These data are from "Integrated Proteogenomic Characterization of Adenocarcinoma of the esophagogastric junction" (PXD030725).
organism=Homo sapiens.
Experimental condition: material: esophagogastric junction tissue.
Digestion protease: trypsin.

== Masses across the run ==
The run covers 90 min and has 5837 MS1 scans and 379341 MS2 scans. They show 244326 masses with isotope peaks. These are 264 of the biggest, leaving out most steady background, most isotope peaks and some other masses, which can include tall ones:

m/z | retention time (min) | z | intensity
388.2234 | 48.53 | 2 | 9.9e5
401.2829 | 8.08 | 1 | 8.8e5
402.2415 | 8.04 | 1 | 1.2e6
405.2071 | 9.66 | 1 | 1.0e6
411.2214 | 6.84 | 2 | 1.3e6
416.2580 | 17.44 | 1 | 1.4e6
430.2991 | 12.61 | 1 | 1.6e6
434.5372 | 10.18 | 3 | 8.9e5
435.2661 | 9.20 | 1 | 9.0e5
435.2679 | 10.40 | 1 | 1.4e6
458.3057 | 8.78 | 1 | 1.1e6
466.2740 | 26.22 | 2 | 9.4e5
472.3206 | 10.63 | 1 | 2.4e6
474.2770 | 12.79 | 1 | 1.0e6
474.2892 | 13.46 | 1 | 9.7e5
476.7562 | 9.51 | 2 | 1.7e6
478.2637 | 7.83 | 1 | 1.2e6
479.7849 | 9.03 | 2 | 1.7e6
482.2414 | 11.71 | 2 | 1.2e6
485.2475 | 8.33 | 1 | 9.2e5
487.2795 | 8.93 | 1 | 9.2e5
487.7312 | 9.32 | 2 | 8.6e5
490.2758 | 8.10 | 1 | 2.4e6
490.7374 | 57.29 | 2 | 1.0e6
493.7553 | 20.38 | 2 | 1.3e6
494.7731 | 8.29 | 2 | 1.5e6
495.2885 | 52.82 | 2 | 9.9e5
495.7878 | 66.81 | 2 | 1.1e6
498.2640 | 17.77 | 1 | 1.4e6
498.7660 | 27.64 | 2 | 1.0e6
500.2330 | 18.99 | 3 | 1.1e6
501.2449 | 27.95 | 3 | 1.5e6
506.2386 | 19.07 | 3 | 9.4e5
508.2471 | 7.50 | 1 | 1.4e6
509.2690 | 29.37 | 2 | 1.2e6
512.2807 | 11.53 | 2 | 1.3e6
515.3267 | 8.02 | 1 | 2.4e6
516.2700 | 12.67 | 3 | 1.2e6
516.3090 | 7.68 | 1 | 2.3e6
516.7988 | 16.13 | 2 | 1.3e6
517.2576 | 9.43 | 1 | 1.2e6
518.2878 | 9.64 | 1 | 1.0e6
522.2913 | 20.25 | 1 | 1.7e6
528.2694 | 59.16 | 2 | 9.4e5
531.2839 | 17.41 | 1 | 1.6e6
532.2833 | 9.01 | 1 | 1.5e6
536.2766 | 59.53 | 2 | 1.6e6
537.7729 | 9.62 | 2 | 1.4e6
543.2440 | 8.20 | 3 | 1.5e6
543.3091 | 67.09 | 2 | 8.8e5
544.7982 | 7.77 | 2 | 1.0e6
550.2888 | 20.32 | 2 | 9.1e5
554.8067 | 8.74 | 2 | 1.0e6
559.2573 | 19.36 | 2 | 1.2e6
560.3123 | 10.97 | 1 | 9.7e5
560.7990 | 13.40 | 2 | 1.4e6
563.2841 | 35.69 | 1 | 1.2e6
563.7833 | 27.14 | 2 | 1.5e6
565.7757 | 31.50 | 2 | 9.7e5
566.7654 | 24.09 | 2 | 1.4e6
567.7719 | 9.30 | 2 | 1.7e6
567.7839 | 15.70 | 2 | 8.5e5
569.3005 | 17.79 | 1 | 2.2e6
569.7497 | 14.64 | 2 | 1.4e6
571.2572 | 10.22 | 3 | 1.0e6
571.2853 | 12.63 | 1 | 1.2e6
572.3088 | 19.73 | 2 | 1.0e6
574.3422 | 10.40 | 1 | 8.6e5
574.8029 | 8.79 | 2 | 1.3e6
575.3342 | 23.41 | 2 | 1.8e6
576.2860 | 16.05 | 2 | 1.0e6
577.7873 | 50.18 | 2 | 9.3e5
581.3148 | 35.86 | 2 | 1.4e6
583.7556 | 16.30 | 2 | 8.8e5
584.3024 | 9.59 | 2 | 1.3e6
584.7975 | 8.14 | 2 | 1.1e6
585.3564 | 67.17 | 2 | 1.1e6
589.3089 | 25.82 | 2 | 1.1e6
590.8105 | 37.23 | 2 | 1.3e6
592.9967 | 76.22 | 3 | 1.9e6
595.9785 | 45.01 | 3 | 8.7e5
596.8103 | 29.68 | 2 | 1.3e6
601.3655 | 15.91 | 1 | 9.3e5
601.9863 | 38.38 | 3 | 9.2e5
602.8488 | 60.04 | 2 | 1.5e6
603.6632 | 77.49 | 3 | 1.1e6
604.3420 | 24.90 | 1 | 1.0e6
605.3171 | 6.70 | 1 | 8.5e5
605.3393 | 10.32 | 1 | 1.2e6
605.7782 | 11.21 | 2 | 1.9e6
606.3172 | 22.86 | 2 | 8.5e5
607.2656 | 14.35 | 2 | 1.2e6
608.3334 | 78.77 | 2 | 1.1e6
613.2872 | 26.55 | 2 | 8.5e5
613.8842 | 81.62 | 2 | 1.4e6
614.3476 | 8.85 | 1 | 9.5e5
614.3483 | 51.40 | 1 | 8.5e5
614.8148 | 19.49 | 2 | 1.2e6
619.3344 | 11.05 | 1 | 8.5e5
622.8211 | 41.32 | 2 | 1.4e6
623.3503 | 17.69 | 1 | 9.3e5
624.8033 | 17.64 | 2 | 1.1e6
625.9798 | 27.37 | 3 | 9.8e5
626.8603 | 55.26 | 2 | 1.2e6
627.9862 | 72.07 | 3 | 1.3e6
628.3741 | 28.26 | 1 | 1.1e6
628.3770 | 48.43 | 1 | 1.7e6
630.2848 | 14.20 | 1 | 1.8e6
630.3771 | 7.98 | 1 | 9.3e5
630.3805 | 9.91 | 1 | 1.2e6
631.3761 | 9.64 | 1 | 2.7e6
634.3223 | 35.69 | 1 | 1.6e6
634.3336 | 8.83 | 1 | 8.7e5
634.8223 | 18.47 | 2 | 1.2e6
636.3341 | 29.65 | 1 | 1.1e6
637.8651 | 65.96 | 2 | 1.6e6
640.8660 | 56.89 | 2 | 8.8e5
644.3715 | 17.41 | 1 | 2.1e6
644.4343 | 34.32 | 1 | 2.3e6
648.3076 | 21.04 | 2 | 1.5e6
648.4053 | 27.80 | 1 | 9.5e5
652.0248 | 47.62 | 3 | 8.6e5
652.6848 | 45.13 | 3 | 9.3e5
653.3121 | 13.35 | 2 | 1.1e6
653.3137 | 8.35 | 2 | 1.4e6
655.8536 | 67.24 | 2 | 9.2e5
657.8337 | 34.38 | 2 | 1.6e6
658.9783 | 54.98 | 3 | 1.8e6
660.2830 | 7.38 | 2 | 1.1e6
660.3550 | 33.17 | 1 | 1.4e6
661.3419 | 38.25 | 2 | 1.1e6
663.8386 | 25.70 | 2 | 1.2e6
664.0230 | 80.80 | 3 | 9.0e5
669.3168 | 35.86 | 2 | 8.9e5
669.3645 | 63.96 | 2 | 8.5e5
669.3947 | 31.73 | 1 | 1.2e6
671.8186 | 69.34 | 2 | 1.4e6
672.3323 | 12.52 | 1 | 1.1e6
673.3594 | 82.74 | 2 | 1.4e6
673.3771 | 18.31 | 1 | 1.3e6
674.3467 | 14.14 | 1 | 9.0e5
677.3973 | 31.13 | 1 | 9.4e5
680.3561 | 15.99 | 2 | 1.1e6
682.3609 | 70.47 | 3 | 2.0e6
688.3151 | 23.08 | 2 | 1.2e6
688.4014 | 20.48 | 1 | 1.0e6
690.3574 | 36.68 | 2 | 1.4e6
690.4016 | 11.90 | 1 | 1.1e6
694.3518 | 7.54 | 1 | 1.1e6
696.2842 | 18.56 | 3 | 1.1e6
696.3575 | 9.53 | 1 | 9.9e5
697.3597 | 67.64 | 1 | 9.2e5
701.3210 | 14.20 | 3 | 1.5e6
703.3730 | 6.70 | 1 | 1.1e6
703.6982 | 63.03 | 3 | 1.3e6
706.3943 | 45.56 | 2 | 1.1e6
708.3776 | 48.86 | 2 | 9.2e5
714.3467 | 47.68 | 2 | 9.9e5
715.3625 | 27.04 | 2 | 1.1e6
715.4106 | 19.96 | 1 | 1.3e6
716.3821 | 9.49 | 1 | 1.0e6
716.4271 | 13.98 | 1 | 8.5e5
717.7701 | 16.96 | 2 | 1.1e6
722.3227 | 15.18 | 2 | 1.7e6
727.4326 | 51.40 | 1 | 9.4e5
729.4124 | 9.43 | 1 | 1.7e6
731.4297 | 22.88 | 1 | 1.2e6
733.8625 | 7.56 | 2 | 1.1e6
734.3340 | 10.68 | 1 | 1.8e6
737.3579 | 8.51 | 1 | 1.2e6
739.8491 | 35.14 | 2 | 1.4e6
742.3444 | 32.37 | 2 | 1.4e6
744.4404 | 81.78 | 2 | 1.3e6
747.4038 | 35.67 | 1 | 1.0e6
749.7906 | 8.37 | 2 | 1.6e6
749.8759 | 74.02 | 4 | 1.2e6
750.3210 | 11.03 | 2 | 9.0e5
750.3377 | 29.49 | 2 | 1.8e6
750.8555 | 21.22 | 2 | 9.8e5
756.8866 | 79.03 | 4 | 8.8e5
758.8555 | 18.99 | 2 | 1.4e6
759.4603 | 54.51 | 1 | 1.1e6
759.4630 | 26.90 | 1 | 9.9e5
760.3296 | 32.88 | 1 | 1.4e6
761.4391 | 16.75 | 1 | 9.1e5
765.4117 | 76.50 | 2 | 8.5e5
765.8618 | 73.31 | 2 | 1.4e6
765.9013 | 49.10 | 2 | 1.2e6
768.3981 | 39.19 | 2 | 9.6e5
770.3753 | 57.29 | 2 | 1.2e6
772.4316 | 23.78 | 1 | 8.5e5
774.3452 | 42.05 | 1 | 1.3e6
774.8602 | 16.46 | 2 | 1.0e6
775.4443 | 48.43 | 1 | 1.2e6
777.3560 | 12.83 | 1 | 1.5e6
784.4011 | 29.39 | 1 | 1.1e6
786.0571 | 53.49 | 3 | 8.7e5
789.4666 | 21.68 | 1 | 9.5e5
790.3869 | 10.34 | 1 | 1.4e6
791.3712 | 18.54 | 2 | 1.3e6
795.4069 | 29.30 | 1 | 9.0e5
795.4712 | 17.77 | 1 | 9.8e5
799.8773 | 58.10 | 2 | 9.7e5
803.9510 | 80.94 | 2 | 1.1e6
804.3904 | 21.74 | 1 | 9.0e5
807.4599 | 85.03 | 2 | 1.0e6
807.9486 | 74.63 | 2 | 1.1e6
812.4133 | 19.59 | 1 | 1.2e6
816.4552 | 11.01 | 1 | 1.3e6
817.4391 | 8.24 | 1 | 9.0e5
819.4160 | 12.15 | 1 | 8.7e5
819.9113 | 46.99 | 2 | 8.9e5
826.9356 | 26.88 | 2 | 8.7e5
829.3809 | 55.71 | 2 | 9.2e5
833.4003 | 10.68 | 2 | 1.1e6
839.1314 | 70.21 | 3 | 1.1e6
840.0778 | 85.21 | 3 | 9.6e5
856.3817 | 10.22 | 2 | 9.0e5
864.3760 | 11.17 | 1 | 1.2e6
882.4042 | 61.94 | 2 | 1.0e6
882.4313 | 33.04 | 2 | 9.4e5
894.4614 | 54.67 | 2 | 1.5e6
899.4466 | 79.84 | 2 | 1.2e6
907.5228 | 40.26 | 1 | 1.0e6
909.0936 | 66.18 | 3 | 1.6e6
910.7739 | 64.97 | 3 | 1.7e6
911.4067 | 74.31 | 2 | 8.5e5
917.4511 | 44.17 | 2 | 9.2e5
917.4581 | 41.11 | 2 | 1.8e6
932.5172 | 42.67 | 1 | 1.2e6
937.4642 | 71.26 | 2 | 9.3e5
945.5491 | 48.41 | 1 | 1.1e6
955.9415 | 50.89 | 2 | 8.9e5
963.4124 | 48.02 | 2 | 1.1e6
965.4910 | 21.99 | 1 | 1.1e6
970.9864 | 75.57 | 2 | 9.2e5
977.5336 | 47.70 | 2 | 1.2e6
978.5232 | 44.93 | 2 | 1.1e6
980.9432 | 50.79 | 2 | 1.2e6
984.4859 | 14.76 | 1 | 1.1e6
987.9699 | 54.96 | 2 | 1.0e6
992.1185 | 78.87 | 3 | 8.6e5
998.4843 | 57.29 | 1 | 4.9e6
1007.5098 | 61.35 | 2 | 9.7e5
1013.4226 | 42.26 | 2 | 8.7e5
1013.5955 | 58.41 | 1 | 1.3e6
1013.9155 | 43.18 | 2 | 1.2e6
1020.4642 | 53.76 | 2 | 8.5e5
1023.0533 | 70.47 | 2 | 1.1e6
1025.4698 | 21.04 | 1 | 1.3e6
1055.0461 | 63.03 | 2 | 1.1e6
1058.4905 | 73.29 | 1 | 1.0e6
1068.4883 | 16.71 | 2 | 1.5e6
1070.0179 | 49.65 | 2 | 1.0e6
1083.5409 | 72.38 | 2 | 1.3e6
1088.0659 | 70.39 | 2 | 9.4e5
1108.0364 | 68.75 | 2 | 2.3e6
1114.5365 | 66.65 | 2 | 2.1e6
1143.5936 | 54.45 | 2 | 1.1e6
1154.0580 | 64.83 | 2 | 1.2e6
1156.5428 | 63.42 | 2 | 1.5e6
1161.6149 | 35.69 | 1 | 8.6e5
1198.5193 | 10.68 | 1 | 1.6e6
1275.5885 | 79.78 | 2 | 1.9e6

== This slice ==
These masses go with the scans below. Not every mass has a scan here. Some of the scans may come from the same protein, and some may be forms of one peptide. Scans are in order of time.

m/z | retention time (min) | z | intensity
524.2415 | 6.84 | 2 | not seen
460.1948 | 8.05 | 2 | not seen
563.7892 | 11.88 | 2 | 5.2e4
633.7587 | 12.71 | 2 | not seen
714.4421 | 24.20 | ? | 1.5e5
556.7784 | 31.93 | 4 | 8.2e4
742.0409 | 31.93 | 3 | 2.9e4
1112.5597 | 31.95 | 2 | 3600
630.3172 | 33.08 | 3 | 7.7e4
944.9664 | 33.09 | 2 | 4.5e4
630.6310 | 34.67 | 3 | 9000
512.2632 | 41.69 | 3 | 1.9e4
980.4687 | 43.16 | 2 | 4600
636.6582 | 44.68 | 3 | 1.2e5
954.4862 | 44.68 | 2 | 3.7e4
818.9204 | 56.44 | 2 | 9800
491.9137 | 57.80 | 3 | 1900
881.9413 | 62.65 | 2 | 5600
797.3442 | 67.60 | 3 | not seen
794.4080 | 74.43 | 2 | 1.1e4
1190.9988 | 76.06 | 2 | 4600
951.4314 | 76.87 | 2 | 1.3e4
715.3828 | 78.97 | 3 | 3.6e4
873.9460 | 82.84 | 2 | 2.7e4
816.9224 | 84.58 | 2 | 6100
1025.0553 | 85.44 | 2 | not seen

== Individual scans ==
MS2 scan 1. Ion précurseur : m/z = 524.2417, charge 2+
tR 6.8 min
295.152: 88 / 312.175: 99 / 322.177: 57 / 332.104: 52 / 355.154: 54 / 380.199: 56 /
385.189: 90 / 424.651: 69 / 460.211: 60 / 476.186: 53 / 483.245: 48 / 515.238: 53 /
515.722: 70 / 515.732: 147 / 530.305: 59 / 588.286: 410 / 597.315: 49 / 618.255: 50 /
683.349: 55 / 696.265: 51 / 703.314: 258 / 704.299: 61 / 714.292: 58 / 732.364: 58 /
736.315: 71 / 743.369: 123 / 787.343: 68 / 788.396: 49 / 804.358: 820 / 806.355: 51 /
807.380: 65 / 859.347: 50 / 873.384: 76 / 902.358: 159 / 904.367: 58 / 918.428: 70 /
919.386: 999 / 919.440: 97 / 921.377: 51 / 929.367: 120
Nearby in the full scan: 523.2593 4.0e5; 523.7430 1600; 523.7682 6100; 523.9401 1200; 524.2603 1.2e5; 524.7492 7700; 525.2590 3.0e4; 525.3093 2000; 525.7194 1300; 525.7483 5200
Plausible peptides:
* KDTDFEHR - 99%
Protein: ATP-dependent 6-phosphofructokinase, liver type (PFKL, P17858)
Peak labels:
mz,ion
295.152,y2-NH3
312.175,y2
460.211,b4
515.238,p-H2O(2+)
515.732,p-NH3(2+)
588.286,y4
703.314,y5
736.315,b6
787.343,y6-NH3
804.358,y6
873.384,b7
902.358,y7-NH3
919.386,y7

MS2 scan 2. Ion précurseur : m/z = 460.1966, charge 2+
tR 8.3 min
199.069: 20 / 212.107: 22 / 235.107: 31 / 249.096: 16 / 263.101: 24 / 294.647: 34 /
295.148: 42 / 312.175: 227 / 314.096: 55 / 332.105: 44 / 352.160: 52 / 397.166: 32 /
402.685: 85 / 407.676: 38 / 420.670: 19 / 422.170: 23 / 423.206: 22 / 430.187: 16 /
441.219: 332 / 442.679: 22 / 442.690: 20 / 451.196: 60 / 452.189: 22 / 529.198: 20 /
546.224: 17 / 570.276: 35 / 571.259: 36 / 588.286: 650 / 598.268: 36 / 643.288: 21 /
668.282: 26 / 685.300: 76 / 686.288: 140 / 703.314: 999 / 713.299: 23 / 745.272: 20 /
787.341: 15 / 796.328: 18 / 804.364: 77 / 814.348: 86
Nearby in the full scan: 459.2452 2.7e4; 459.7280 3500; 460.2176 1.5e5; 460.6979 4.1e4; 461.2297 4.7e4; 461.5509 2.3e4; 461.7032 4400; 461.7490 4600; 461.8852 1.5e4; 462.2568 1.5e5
Compared with scan 1, this peptide measures about 128.09 Da lighter. Recurring here: that scan's y2, y4, y5 and y6.
Plausible peptides:
* DTDFEHR - 95%
Protein: ATP-dependent 6-phosphofructokinase, liver type (PFKL, P17858)
Peak labels:
mz,ion
199.069,b2-H2O
235.107,int DF-CO
263.101,int DF
294.647,y4(2+)
295.148,y2-NH3
312.175,y2
314.096,b3-H2O
332.105,b3
352.160,y5(2+)
402.685,y6(2+)
423.206,y3-H2O
441.219,y3
451.196,p-H2O(2+)
529.198,int DFEH
570.276,y4-H2O
571.259,y4-NH3
588.286,y4
685.300,y5-H2O
686.288,y5-NH3
703.314,y5
745.272,b6
787.341,y6-NH3
804.364,y6

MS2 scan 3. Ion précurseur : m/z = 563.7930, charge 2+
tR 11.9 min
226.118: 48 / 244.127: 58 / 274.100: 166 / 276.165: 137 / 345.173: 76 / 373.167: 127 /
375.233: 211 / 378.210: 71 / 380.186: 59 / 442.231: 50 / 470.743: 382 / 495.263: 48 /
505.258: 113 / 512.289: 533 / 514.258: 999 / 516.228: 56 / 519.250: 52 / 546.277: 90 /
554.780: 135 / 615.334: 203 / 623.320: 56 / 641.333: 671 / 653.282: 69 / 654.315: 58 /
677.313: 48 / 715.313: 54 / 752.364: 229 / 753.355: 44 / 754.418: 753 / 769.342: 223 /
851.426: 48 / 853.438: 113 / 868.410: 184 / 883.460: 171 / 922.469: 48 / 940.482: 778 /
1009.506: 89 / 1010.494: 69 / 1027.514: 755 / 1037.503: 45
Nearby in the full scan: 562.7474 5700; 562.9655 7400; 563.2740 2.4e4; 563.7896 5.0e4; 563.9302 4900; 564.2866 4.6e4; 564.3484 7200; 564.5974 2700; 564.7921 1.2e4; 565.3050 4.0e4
Plausible peptides:
* VSGELEHVTR - 99%
Protein: ATP-dependent 6-phosphofructokinase, liver type (PFKL, P17858)
Peak labels:
mz,ion
226.118,b3-H2O
244.127,b3
274.100,int SGE
276.165,y2
345.173,a4
373.167,b4
375.233,y3
442.231,y7(2+)
470.743,y8(2+)
495.263,y4-NH3
505.258,y9-H2O(2+)
512.289,y4
514.258,y9(2+)
554.780,p-H2O(2+)
623.320,y5-H2O
641.333,y5
752.364,b7
754.418,y6
851.426,b8
883.460,y7
922.469,y8-H2O
940.482,y8
1009.506,y9-H2O
1010.494,y9-NH3
1027.514,y9

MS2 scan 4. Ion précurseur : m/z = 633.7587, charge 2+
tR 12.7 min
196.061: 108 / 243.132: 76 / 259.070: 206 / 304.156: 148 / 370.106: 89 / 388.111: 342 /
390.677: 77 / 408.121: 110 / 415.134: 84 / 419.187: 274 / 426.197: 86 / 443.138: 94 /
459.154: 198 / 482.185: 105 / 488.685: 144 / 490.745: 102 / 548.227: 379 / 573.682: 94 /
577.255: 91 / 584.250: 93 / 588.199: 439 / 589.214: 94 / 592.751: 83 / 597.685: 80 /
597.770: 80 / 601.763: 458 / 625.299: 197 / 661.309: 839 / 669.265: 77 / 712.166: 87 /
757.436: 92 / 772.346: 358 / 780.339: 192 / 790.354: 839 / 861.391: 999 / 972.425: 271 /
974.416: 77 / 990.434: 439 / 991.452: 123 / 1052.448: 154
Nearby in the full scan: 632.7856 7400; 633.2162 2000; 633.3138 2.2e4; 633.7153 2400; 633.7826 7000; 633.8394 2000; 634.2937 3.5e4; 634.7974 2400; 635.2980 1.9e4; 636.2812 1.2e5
Plausible peptides:
* EM(ox)EAELEDER - 99%
Protein: Myosin-9 (MYH9, P35579)
Peak labels:
mz,ion
243.132,int EL
259.070,b2-H2O
419.187,y3
459.154,b4-H2O
548.227,y4
588.199,b5-H2O
601.763,p-CH4SO(2+)
661.309,y5
772.346,y6-H2O
790.354,y6
861.391,y7
972.425,y8-H2O
990.434,y8

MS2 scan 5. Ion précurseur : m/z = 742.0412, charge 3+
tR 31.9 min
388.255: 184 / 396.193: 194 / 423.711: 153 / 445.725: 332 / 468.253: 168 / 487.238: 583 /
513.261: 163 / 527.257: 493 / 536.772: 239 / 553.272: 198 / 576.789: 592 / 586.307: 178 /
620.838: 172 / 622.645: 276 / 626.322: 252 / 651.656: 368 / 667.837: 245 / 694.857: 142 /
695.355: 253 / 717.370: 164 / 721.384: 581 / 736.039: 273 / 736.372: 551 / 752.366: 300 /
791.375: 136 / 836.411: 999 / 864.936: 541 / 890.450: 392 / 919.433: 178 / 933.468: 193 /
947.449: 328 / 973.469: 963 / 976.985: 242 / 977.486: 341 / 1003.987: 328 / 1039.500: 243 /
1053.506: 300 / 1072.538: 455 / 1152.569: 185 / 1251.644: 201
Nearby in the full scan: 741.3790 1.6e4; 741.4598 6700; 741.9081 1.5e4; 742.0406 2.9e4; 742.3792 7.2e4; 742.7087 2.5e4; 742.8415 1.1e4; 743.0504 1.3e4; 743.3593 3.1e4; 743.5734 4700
Plausible peptides:
* TGISHGHTVYVVHDGFEGLAK - 99%
Protein: ATP-dependent 6-phosphofructokinase, liver type (PFKL, P17858)
Peak labels:
mz,ion
388.255,y4
396.193,b8(2+)
445.725,b9(2+)
487.238,y9(2+)
527.257,b10(2+)
536.772,y10(2+)
553.272,b6
576.789,b11(2+)
586.307,y11(2+)
626.322,b12(2+)
651.656,y18(3+)
667.837,y12(2+)
694.857,b13(2+)
717.370,y13(2+)
721.384,y7
736.039,p-H2O(3+)
736.372,p-NH3(3+)
752.366,b14(2+)
791.375,b8
836.411,y8
864.936,y16(2+)
890.450,b9
933.468,y17(2+)
947.449,b18(2+)
973.469,y9
976.985,y18(2+)
977.486,y18(2+) isotope
1003.987,b19(2+)
1039.500,b20(2+)
1053.506,b10
1072.538,y10
1152.569,b11
1251.644,b12

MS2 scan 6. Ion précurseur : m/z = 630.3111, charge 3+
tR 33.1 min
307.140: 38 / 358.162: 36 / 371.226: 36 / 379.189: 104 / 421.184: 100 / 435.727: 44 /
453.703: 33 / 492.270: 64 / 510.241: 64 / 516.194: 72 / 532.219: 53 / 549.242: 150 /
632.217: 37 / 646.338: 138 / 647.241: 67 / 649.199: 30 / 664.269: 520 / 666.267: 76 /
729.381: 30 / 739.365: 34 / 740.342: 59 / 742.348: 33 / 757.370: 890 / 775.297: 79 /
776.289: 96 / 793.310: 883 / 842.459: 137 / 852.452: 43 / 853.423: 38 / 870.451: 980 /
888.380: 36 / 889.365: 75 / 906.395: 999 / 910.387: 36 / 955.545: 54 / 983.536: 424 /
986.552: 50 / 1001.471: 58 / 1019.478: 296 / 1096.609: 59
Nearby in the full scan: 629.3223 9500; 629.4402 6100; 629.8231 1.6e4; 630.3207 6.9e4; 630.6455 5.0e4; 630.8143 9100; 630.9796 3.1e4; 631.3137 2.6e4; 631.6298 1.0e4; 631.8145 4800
Plausible peptides:
* KLEEEQIILEDQNC(cam)K - 99%
Protein: Myosin-9 (MYH9, P35579)
Peak labels:
mz,ion
307.140,y2
358.162,int LED
371.226,b3
379.189,b6(2+)
421.184,y3
435.727,b7(2+)
453.703,y7(2+)
492.270,b8(2+)
510.241,y8(2+)
516.194,int EEEQ
532.219,y4-NH3
549.242,y4
647.241,y5-NH3
664.269,y5
739.365,b6-H2O
740.342,b6-NH3
757.370,b6
775.297,y6-H2O
776.289,y6-NH3
793.310,y6
842.459,a7
853.423,b7-NH3
870.451,b7
888.380,y7-H2O
889.365,y7-NH3
906.395,y7
955.545,a8
983.536,b8
1001.471,y8-H2O
1019.478,y8
1096.609,b9

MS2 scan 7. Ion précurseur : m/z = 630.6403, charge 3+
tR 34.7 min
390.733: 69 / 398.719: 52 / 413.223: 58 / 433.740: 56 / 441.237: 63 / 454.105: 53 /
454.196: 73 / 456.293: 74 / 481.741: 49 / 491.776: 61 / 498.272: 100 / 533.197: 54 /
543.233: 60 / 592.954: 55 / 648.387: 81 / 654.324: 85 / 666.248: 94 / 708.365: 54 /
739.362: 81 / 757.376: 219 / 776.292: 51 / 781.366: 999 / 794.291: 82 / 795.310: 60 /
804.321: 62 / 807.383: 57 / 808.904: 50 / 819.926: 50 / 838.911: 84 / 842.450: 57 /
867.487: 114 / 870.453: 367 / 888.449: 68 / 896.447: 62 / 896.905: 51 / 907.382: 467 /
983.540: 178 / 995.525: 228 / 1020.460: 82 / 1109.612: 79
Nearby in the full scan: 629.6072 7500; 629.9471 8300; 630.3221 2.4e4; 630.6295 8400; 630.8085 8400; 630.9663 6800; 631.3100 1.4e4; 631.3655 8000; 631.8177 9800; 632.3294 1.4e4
Against scan 6, this peptide measures about 0.99 Da heavier. The peaks in common include that scan's b6, b7 and b8. Shifted by that mass, divided by the ion's charge: that scan's y6 to 794.291, y7 to 907.382, y7(2+) to 454.196, y8 to 1020.460.
Plausible peptides:
* KLEEEQIILEDQN(deam)C(cam)K - 70%
* KLEEEQIILEDQ(deam)NC(cam)K - 15%
Protein: Myosin-9 (MYH9, P35579)
Peak labels for the first candidate:
mz,ion
454.196,y7(2+)
533.197,y4-NH3
739.362,b6-H2O
757.376,b6
776.292,y6-H2O
794.291,y6
870.453,b7
907.382,y7
983.540,b8
1020.460,y8

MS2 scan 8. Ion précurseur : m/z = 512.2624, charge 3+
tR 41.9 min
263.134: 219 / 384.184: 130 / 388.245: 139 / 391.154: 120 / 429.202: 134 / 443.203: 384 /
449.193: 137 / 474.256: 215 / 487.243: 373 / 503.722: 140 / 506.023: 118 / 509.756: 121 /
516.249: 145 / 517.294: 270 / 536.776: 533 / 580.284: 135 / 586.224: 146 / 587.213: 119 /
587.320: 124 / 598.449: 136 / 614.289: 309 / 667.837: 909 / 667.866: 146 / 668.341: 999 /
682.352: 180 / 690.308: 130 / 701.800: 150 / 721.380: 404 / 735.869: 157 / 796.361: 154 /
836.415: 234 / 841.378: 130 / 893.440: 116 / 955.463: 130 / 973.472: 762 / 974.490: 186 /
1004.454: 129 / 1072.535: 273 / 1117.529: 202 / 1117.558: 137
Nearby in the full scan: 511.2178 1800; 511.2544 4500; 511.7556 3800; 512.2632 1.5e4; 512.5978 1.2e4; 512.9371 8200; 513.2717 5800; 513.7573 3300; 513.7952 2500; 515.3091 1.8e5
Against scan 5, the neutral mass is about 689.34 Da lighter. Recurring here: that scan's y7, y8, y9, y9(2+), y10, y10(2+) and y12(2+).
Plausible peptides:
* TVYVVHDGFEGLAK - 90%
Protein: ATP-dependent 6-phosphofructokinase, liver type (PFKL, P17858)
Peak labels:
mz,ion
487.243,y9(2+)
509.756,b9(2+)
517.294,y5
536.776,y10(2+)
667.837,y12(2+)
668.341,y12(2+) isotope
721.380,y7
836.415,y8
955.463,y9-H2O
973.472,y9
1072.535,y10

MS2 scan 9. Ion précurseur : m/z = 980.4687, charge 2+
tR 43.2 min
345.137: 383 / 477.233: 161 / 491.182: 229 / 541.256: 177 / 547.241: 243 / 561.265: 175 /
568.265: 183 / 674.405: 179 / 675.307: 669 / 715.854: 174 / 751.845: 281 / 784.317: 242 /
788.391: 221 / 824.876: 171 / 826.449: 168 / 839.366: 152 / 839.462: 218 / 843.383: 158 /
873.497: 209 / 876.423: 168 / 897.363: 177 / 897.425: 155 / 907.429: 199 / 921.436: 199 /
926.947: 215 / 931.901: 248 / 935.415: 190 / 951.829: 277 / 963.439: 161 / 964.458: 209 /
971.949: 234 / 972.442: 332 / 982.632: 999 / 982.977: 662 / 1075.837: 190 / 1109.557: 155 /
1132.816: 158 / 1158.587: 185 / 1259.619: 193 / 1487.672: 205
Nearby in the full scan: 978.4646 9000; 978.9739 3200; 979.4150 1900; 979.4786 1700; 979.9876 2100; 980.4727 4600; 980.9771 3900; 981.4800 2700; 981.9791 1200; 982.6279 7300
Plausible peptides:
* ESQLQDTQELLQEENR - 80%
Protein: Myosin-9 (MYH9, P35579), if the peptide is right
Peak labels:
mz,ion
345.137,b3
547.241,y4
568.265,b5-H2O
675.307,y5
751.845,y12(2+)
788.391,y6
907.429,y15-NH3(2+)
971.949,p-NH3(2+)
972.442,p-NH3(2+) isotope
1158.587,y9
1259.619,y10

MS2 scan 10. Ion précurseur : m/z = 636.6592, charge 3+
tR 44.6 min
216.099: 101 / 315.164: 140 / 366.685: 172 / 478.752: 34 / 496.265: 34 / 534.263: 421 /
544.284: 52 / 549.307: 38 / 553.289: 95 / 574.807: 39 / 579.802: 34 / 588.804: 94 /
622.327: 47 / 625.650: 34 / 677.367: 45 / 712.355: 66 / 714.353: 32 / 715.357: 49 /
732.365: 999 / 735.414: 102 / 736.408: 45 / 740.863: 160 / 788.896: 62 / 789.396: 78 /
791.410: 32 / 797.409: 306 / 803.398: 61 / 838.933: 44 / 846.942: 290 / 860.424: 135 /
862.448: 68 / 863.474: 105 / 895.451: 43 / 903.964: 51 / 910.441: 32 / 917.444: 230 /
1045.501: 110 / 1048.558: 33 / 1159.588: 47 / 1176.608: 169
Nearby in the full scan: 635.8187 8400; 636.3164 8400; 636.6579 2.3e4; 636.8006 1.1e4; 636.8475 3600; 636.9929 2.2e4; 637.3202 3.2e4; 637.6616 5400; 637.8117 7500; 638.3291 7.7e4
Plausible peptides:
* TNVLGHLQQGGAPTPFDR - 99%
Protein: ATP-dependent 6-phosphofructokinase, liver type (PFKL, P17858)
Peak labels:
mz,ion
216.099,b2
315.164,b3
366.685,y6(2+)
496.265,b9(2+)
534.263,y4
544.284,b11-H2O(2+)
553.289,b11(2+)
579.802,b12-H2O(2+)
588.804,b12(2+)
622.327,b6
712.355,y13(2+)
714.353,y6-H2O
732.365,y6
735.414,b7
740.863,y14(2+)
788.896,y15-NH3(2+)
789.396,y15-NH3(2+) isotope
797.409,y15(2+)
803.398,y7
846.942,y16(2+)
860.424,y8
863.474,b8
895.451,y17-NH3(2+)
903.964,y17(2+)
917.444,y9
1045.501,y10
1048.558,b10
1159.588,b12-NH3
1176.608,b12

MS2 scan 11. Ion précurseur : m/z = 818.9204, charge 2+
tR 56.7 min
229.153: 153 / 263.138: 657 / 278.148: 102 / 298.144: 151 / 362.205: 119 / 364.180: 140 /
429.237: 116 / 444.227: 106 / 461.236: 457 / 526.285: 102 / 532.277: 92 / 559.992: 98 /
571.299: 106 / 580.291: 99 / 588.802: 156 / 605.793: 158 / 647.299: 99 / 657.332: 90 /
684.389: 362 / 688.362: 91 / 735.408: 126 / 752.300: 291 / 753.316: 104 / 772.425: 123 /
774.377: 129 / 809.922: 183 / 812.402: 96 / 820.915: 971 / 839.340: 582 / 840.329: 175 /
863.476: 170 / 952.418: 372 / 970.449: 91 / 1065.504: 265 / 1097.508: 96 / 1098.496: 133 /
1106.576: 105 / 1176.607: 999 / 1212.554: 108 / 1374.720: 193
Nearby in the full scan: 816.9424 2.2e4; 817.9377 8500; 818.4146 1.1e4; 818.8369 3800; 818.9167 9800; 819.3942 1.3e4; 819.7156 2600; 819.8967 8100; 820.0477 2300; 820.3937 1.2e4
Relative to scan 10, this peptide measures about 271.13 Da lighter. Recurring here: scan 10's b7, b8, b12 and b12(2+). Moved by the same mass: scan 10's y4 to 263.138 (y2 here), y6 to 461.236 (y4 here), y7 to 532.277 (y5 here), y10 to 774.377 (y8 here).
Plausible peptides:
* TNVLGHLQQGGAPTPF - 90%
Protein: ATP-dependent 6-phosphofructokinase, liver type (PFKL, P17858)
Peak labels:
mz,ion
263.138,y2
298.144,b3-NH3
364.180,y3
461.236,y4
532.277,y5
580.291,b12-NH3(2+)
588.802,b12(2+)
735.408,b7
774.377,y8
809.922,p-H2O(2+)
863.476,b8
1176.607,b12
1374.720,b14

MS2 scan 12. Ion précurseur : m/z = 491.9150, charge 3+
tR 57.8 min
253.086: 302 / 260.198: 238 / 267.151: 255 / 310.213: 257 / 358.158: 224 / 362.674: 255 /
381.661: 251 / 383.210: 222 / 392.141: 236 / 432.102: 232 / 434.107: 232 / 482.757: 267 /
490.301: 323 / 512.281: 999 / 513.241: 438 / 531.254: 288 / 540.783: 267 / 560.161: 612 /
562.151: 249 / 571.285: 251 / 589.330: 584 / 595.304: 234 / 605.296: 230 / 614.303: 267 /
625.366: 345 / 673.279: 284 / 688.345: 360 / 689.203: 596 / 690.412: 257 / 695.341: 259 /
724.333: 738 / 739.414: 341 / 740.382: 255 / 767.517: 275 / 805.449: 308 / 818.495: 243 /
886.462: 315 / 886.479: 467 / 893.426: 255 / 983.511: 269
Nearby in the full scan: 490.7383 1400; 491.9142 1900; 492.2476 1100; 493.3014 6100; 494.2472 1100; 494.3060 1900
Plausible peptides:
* VFEDPFNIHDLK - 99%
Protein: ATP-dependent 6-phosphofructokinase, liver type (PFKL, P17858)
Peak labels:
mz,ion
260.198,y2
512.281,y4
540.783,y9-H2O(2+)
605.296,y10-H2O(2+)
614.303,y10(2+)
625.366,y5
739.414,y6
886.479,y7
983.511,y8

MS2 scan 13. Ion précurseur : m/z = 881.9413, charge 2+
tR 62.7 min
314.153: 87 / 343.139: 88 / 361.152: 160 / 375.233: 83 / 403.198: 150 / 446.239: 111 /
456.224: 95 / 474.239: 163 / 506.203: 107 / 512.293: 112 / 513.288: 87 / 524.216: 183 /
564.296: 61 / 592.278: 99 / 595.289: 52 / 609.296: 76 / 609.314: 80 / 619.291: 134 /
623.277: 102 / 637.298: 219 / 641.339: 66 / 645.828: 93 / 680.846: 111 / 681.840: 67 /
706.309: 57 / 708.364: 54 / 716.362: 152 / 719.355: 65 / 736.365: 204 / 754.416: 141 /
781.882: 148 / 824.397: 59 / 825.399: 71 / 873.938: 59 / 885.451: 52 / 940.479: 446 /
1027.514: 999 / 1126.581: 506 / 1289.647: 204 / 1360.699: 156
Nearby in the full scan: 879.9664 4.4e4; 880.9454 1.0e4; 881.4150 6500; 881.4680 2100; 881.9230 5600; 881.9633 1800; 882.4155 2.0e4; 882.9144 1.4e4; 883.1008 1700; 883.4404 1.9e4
Relative to scan 3, the neutral mass is about 636.30 Da heavier. The peaks in common include that scan's y3, y4, y5, y6, y8 and y9.
Plausible peptides:
* ISMAAYVSGELEHVTR - 99%
Protein: ATP-dependent 6-phosphofructokinase, liver type (PFKL, P17858)
Peak labels:
mz,ion
314.153,b3-H2O
361.152,int SMAA
375.233,y3
403.198,b4
446.239,a5
456.224,b5-H2O
474.239,b5
512.293,y4
619.291,b6-H2O
637.298,b6
641.339,y5
680.846,y12(2+)
716.362,y13(2+)
736.365,b7
754.416,y6
781.882,y14(2+)
825.399,y15(2+)
940.479,y8
1027.514,y9
1126.581,y10
1289.647,y11
1360.699,y12

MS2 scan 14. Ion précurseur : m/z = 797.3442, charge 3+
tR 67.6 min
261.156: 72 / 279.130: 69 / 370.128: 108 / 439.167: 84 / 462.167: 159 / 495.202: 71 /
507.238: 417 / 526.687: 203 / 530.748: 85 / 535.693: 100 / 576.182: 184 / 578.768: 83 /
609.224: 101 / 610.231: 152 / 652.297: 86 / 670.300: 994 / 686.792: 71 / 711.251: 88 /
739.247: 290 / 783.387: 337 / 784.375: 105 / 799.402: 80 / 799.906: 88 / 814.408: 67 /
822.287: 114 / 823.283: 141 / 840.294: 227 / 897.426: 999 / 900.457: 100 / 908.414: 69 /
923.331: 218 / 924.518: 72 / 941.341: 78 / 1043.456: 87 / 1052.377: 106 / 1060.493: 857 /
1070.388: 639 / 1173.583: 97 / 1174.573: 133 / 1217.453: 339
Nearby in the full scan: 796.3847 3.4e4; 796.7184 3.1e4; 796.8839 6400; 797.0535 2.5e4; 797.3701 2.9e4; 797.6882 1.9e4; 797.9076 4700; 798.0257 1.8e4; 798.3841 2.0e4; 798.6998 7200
Plausible peptides:
* C(cam)HDYYTTEFLYNLYSSEGK - 99%
Protein: ATP-dependent 6-phosphofructokinase, liver type (PFKL, P17858)
Peak labels:
mz,ion
370.128,b5(2+)
462.167,b7-H2O(2+)
507.238,y5
526.687,b8-H2O(2+)
530.748,y9(2+)
535.693,b8(2+)
576.182,b4
578.768,y10-NH3(2+)
609.224,b9(2+)
652.297,y6-H2O
670.300,y6
711.251,a5
739.247,b5
783.387,y7
822.287,b6-H2O
840.294,b6
897.426,y8
923.331,b7-H2O
941.341,b7
1043.456,y9-NH3
1052.377,b8-H2O
1060.493,y9
1070.388,b8
1173.583,y10
1217.453,b9

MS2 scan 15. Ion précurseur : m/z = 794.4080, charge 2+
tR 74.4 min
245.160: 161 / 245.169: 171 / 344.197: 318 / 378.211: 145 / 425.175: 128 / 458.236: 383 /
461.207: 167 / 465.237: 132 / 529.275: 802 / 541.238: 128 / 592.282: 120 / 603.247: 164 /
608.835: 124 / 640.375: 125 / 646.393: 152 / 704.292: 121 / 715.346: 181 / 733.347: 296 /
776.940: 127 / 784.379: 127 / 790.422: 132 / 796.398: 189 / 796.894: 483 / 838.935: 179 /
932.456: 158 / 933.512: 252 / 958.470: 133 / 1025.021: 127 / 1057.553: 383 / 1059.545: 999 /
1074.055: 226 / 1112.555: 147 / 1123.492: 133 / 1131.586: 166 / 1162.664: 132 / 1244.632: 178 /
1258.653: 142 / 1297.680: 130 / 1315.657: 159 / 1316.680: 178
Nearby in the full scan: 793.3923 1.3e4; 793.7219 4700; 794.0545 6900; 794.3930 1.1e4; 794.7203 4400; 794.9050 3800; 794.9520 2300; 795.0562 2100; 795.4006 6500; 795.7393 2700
Plausible peptides:
* (+26)-VFANAPDSAC(cam)VIGLK - 40%
Protein: ATP-dependent 6-phosphofructokinase, liver type (PFKL, P17858), if the peptide is right
Peak labels:
mz,ion
245.160,a2
344.197,b3
458.236,b4
529.275,b5
1059.545,y10
1244.632,y12
1297.680,y13-H2O
1315.657,y13

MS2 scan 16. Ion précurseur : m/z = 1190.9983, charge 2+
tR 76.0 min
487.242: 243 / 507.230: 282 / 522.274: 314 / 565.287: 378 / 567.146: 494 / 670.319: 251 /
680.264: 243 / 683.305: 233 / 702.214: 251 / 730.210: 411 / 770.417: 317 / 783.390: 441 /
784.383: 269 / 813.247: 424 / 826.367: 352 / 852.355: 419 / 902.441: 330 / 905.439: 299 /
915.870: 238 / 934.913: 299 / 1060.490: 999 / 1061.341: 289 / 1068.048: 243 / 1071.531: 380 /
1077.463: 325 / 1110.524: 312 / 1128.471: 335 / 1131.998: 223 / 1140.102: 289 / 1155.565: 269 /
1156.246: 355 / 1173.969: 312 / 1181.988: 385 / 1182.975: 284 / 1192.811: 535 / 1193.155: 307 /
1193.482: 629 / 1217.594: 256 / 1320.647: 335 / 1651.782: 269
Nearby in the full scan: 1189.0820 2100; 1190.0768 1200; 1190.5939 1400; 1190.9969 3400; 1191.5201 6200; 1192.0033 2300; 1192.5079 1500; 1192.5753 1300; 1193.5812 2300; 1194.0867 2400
Plausible peptides:
* C(triox)HDYYTTEFLYNLYSSEGK - 35%
Protein: ATP-dependent 6-phosphofructokinase, liver type (PFKL, P17858), if the peptide is right
Peak labels:
mz,ion
567.146,b4
702.214,a5
730.210,b5
783.390,y7
813.247,b6-H2O
1060.490,y9
1061.341,b8
1155.565,y10-H2O
1181.988,p-H2O(2+)
1320.647,y11
1651.782,y14

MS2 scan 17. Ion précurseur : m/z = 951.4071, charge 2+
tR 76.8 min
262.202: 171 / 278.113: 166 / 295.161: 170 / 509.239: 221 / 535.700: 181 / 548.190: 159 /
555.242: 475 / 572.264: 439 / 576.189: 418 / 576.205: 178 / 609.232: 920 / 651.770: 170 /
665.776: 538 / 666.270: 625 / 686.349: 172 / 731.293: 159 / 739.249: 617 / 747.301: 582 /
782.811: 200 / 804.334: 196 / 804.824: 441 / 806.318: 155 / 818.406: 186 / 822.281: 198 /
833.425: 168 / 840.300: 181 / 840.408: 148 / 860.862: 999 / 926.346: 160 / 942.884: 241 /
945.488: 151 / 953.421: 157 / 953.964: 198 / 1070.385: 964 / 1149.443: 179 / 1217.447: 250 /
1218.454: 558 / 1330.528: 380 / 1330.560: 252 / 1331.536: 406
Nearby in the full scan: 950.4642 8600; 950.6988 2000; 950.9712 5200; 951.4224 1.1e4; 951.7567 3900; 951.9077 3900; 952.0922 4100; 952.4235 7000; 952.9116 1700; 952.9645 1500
Compared with scan 14, this peptide measures about 488.21 Da lighter. The peaks in common include scan 14's b4, b5, b6, b8, b8(2+), b9 and b9(2+).
Plausible peptides:
* C(cam)HDYYTTEFLYNLY - 99%
Protein: ATP-dependent 6-phosphofructokinase, liver type (PFKL, P17858)
Peak labels:
mz,ion
278.113,int YN
295.161,y2
535.700,b8(2+)
548.190,a4
555.242,y4-NH3
572.264,y4
576.189,b4
609.232,b9(2+)
665.776,b10(2+)
739.249,b5
747.301,b11(2+)
804.334,b12(2+)
822.281,b6-H2O
840.300,b6
860.862,b13(2+)
942.884,p-NH3(2+)
1070.385,b8
1217.447,b9
1330.528,b10
1331.536,b10 isotope

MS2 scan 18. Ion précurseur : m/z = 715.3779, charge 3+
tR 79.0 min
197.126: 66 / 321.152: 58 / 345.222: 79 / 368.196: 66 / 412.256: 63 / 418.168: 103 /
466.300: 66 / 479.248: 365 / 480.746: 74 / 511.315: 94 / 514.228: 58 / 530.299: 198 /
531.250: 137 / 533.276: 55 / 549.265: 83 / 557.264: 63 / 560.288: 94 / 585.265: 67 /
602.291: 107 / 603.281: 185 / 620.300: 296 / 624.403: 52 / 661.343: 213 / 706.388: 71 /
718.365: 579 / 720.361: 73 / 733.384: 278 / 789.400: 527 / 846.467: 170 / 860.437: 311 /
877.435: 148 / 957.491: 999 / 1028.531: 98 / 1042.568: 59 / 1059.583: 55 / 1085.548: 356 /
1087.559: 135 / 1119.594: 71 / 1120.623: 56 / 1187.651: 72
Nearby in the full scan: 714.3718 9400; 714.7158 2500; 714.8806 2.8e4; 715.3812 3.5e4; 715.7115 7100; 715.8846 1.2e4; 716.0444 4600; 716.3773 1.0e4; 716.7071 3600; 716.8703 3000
Plausible peptides:
* SNFSLAILNVGAPAAGMNAAVR - 99%
Protein: ATP-dependent 6-phosphofructokinase, liver type (PFKL, P17858)
Peak labels:
mz,ion
321.152,a3
345.222,y3
412.256,int AILN
418.168,b4-H2O
479.248,y10(2+)
530.299,y5
531.250,b5-H2O
549.265,b5
602.291,b6-H2O
603.281,b6-NH3
620.300,b6
661.343,y6
718.365,y7
733.384,b7
789.400,y8
846.467,b8
860.437,y9
957.491,y10
1028.531,y11
1059.583,b10
1085.548,y12
1187.651,b12

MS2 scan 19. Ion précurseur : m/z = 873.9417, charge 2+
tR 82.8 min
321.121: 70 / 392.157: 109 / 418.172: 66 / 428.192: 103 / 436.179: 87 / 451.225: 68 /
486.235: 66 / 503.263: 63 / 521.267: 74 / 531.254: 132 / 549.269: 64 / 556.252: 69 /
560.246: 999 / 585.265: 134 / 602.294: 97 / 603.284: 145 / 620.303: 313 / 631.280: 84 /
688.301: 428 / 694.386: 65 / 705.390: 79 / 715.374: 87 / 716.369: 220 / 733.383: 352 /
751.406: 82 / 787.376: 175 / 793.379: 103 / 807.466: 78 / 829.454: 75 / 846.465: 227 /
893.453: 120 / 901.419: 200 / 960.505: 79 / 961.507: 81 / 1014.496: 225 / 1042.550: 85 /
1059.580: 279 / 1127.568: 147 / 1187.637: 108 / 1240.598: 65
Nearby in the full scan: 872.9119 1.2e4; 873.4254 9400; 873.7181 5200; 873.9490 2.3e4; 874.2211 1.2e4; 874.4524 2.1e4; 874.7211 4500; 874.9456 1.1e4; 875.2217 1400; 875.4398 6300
Compared with scan 18, this peptide measures about 397.24 Da lighter. Recurring here: scan 18's b5, b6, b7, b8, b10 and b12. Moved by the same mass: that scan's y7 to 321.121 (y3 here), y8 to 392.157 (y4 here), y10 to 560.246 (y6 here), y11 to 631.280 (y7 here), y12 to 688.301 (y8 here).
Plausible peptides:
* SNFSLAILNVGAPAAGMN - 99%
Protein: ATP-dependent 6-phosphofructokinase, liver type (PFKL, P17858)
Peak labels:
mz,ion
321.121,y3
392.157,y4
418.172,b4-H2O
428.192,int PAAGM
436.179,b4
521.267,a5
531.254,b5-H2O
549.269,b5
560.246,y6
602.294,b6-H2O
603.284,b6-NH3
620.303,b6
631.280,y7
688.301,y8
705.390,a7
715.374,b7-H2O
716.369,b7-NH3
733.383,b7
787.376,y9
829.454,b8-NH3
846.465,b8
901.419,y10
960.505,b9
961.507,b9 isotope
1014.496,y11
1042.550,b10-NH3
1059.580,b10
1127.568,y12
1187.637,b12

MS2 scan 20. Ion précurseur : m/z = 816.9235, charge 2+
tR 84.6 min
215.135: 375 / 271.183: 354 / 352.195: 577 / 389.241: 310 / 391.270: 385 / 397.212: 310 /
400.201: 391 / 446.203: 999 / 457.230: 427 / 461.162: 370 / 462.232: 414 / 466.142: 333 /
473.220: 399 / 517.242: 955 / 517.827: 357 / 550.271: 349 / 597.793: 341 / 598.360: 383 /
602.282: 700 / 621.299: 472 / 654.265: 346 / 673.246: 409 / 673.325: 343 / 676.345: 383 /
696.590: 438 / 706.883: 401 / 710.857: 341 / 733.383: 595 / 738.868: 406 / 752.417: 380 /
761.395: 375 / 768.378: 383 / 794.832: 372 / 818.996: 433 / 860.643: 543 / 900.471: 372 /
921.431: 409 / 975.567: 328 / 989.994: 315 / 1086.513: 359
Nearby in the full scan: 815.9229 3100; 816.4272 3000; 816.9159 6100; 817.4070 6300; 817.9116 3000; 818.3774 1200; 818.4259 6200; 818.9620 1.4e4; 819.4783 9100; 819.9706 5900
Against scan 19, the neutral mass is about 114.04 Da lighter. Recurring here: scan 19's b7. Shifted by that mass: that scan's y6 to 446.203 (y5 here), y7 to 517.242 (y6 here), y9 to 673.325 (y8 here).
Plausible peptides:
* SNFSLAILNVGAPAAGM - 50%
Protein: ATP-dependent 6-phosphofructokinase, liver type (PFKL, P17858), if the peptide is right
Peak labels:
mz,ion
446.203,y5
462.232,int NFSL
517.242,y6
602.282,b6-H2O
673.325,y8
733.383,b7

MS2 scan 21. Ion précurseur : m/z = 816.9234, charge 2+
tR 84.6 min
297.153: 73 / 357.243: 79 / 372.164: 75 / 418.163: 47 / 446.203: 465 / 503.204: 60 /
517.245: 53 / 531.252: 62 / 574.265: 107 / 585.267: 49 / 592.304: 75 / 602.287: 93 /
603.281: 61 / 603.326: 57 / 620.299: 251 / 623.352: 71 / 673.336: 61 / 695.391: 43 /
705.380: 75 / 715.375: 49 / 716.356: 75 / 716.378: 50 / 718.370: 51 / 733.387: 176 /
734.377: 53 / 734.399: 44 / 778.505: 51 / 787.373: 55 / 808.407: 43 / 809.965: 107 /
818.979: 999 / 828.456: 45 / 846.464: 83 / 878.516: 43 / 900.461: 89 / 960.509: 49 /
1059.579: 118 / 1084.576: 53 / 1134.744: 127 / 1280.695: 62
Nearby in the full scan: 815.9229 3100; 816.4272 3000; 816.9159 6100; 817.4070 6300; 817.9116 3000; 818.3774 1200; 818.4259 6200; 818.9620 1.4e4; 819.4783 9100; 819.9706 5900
Compared with scan 19, the neutral mass is about 114.04 Da lighter. The peaks in common include scan 19's b6, b7, b8, b9 and b10. Shifted by that mass: scan 19's y6 to 446.203 (y5 here), y7 to 517.245 (y6 here), y8 to 574.265 (y7 here), y9 to 673.336 (y8 here), y10 to 787.373 (y9 here).
Plausible peptides:
* SNFSLAILNVGAPAAGM - 99%
Protein: ATP-dependent 6-phosphofructokinase, liver type (PFKL, P17858)
Peak labels:
mz,ion
297.153,int GAPA
446.203,y5
517.245,y6
531.252,b5-H2O
574.265,y7
592.304,a6
602.287,b6-H2O
603.281,b6-NH3
620.299,b6
673.336,y8
715.375,b7-H2O
716.356,b7-NH3
733.387,b7
787.373,y9
808.407,p-NH3(2+)
828.456,b8-H2O
846.464,b8
900.461,y10
960.509,b9
1059.579,b10
1084.576,y12

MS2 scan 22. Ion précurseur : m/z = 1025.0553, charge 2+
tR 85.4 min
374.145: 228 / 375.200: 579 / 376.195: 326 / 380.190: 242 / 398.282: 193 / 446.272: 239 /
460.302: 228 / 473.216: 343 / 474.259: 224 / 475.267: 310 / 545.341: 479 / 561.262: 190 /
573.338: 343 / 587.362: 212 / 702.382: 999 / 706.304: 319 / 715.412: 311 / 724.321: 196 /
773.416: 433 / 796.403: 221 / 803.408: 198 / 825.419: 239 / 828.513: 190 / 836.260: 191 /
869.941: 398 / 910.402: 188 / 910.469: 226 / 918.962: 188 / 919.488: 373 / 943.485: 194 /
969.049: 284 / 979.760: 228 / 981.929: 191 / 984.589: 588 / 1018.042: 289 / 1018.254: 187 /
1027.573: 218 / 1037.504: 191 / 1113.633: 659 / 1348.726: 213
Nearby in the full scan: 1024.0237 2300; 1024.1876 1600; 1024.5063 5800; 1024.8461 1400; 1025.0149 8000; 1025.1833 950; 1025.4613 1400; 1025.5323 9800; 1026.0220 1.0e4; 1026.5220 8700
Plausible peptides:
* LVVGGFEAYEGVLQLVEAR - 99%
Protein: ATP-dependent 6-phosphofructokinase, liver type (PFKL, P17858)
Peak labels:
mz,ion
375.200,y3
474.259,y4
573.338,b6
587.362,y5
702.382,b7
715.412,y6
773.416,b8
803.408,y14-H2O(2+)
910.469,y17-NH3(2+)
918.962,y17(2+)
984.589,y9
1113.633,y10

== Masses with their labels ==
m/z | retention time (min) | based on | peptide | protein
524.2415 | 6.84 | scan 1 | KDTDFEHR | PFKL
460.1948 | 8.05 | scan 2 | DTDFEHR | PFKL
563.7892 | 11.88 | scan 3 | VSGELEHVTR | PFKL
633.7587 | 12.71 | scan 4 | EM(ox)EAELEDER | MYH9
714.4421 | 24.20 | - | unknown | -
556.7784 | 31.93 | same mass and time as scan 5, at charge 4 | TGISHGHTVYVVHDGFEGLAK | PFKL
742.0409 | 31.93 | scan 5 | TGISHGHTVYVVHDGFEGLAK | PFKL
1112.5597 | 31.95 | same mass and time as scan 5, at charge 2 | TGISHGHTVYVVHDGFEGLAK | PFKL
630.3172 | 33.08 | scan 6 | KLEEEQIILEDQNC(cam)K | MYH9
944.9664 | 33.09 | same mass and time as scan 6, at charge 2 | KLEEEQIILEDQNC(cam)K | MYH9
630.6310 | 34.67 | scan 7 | KLEEEQIILEDQN(deam)C(cam)K (site uncertain) | MYH9
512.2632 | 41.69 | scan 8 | TVYVVHDGFEGLAK | PFKL
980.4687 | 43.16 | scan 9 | ESQLQDTQELLQEENR (uncertain) | MYH9, if the peptide is right
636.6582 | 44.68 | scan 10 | TNVLGHLQQGGAPTPFDR | PFKL
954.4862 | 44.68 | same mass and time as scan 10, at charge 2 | TNVLGHLQQGGAPTPFDR | PFKL
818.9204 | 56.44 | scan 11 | TNVLGHLQQGGAPTPF | PFKL
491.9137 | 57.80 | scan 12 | VFEDPFNIHDLK | PFKL
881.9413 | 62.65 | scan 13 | ISMAAYVSGELEHVTR | PFKL
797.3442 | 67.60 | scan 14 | C(cam)HDYYTTEFLYNLYSSEGK | PFKL
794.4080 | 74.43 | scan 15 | (+26)-VFANAPDSAC(cam)VIGLK (only a guess) | PFKL, if the peptide is right
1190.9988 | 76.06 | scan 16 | C(triox)HDYYTTEFLYNLYSSEGK (only a guess) | PFKL, if the peptide is right
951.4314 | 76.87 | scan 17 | C(cam)HDYYTTEFLYNLY | PFKL
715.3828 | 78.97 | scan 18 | SNFSLAILNVGAPAAGMNAAVR | PFKL
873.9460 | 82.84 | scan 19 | SNFSLAILNVGAPAAGMN | PFKL
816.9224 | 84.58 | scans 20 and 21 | SNFSLAILNVGAPAAGM | PFKL
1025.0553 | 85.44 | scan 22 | LVVGGFEAYEGVLQLVEAR | PFKL

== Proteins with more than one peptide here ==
- Scans 1, 2, 3, 5, 8, 10, 11, 12, 13, 14, 17, 18, 19, 21 and 22: 15 peptides of ATP-dependent 6-phosphofructokinase, liver type (PFKL, P17858). These scans cover residues 398-419, 424-444, 493-511, 594-605, 630-648, 655-672, 727-734 and 756-771 of its 780 residues. Scans 15, 16 and 20 may belong here too.
- Scans 4, 6 and 7: 2 peptides of Myosin-9 (MYH9, P35579). These scans cover residues 975-989 and 1593-1602 of its 1960 residues. Scan 9 may belong here too.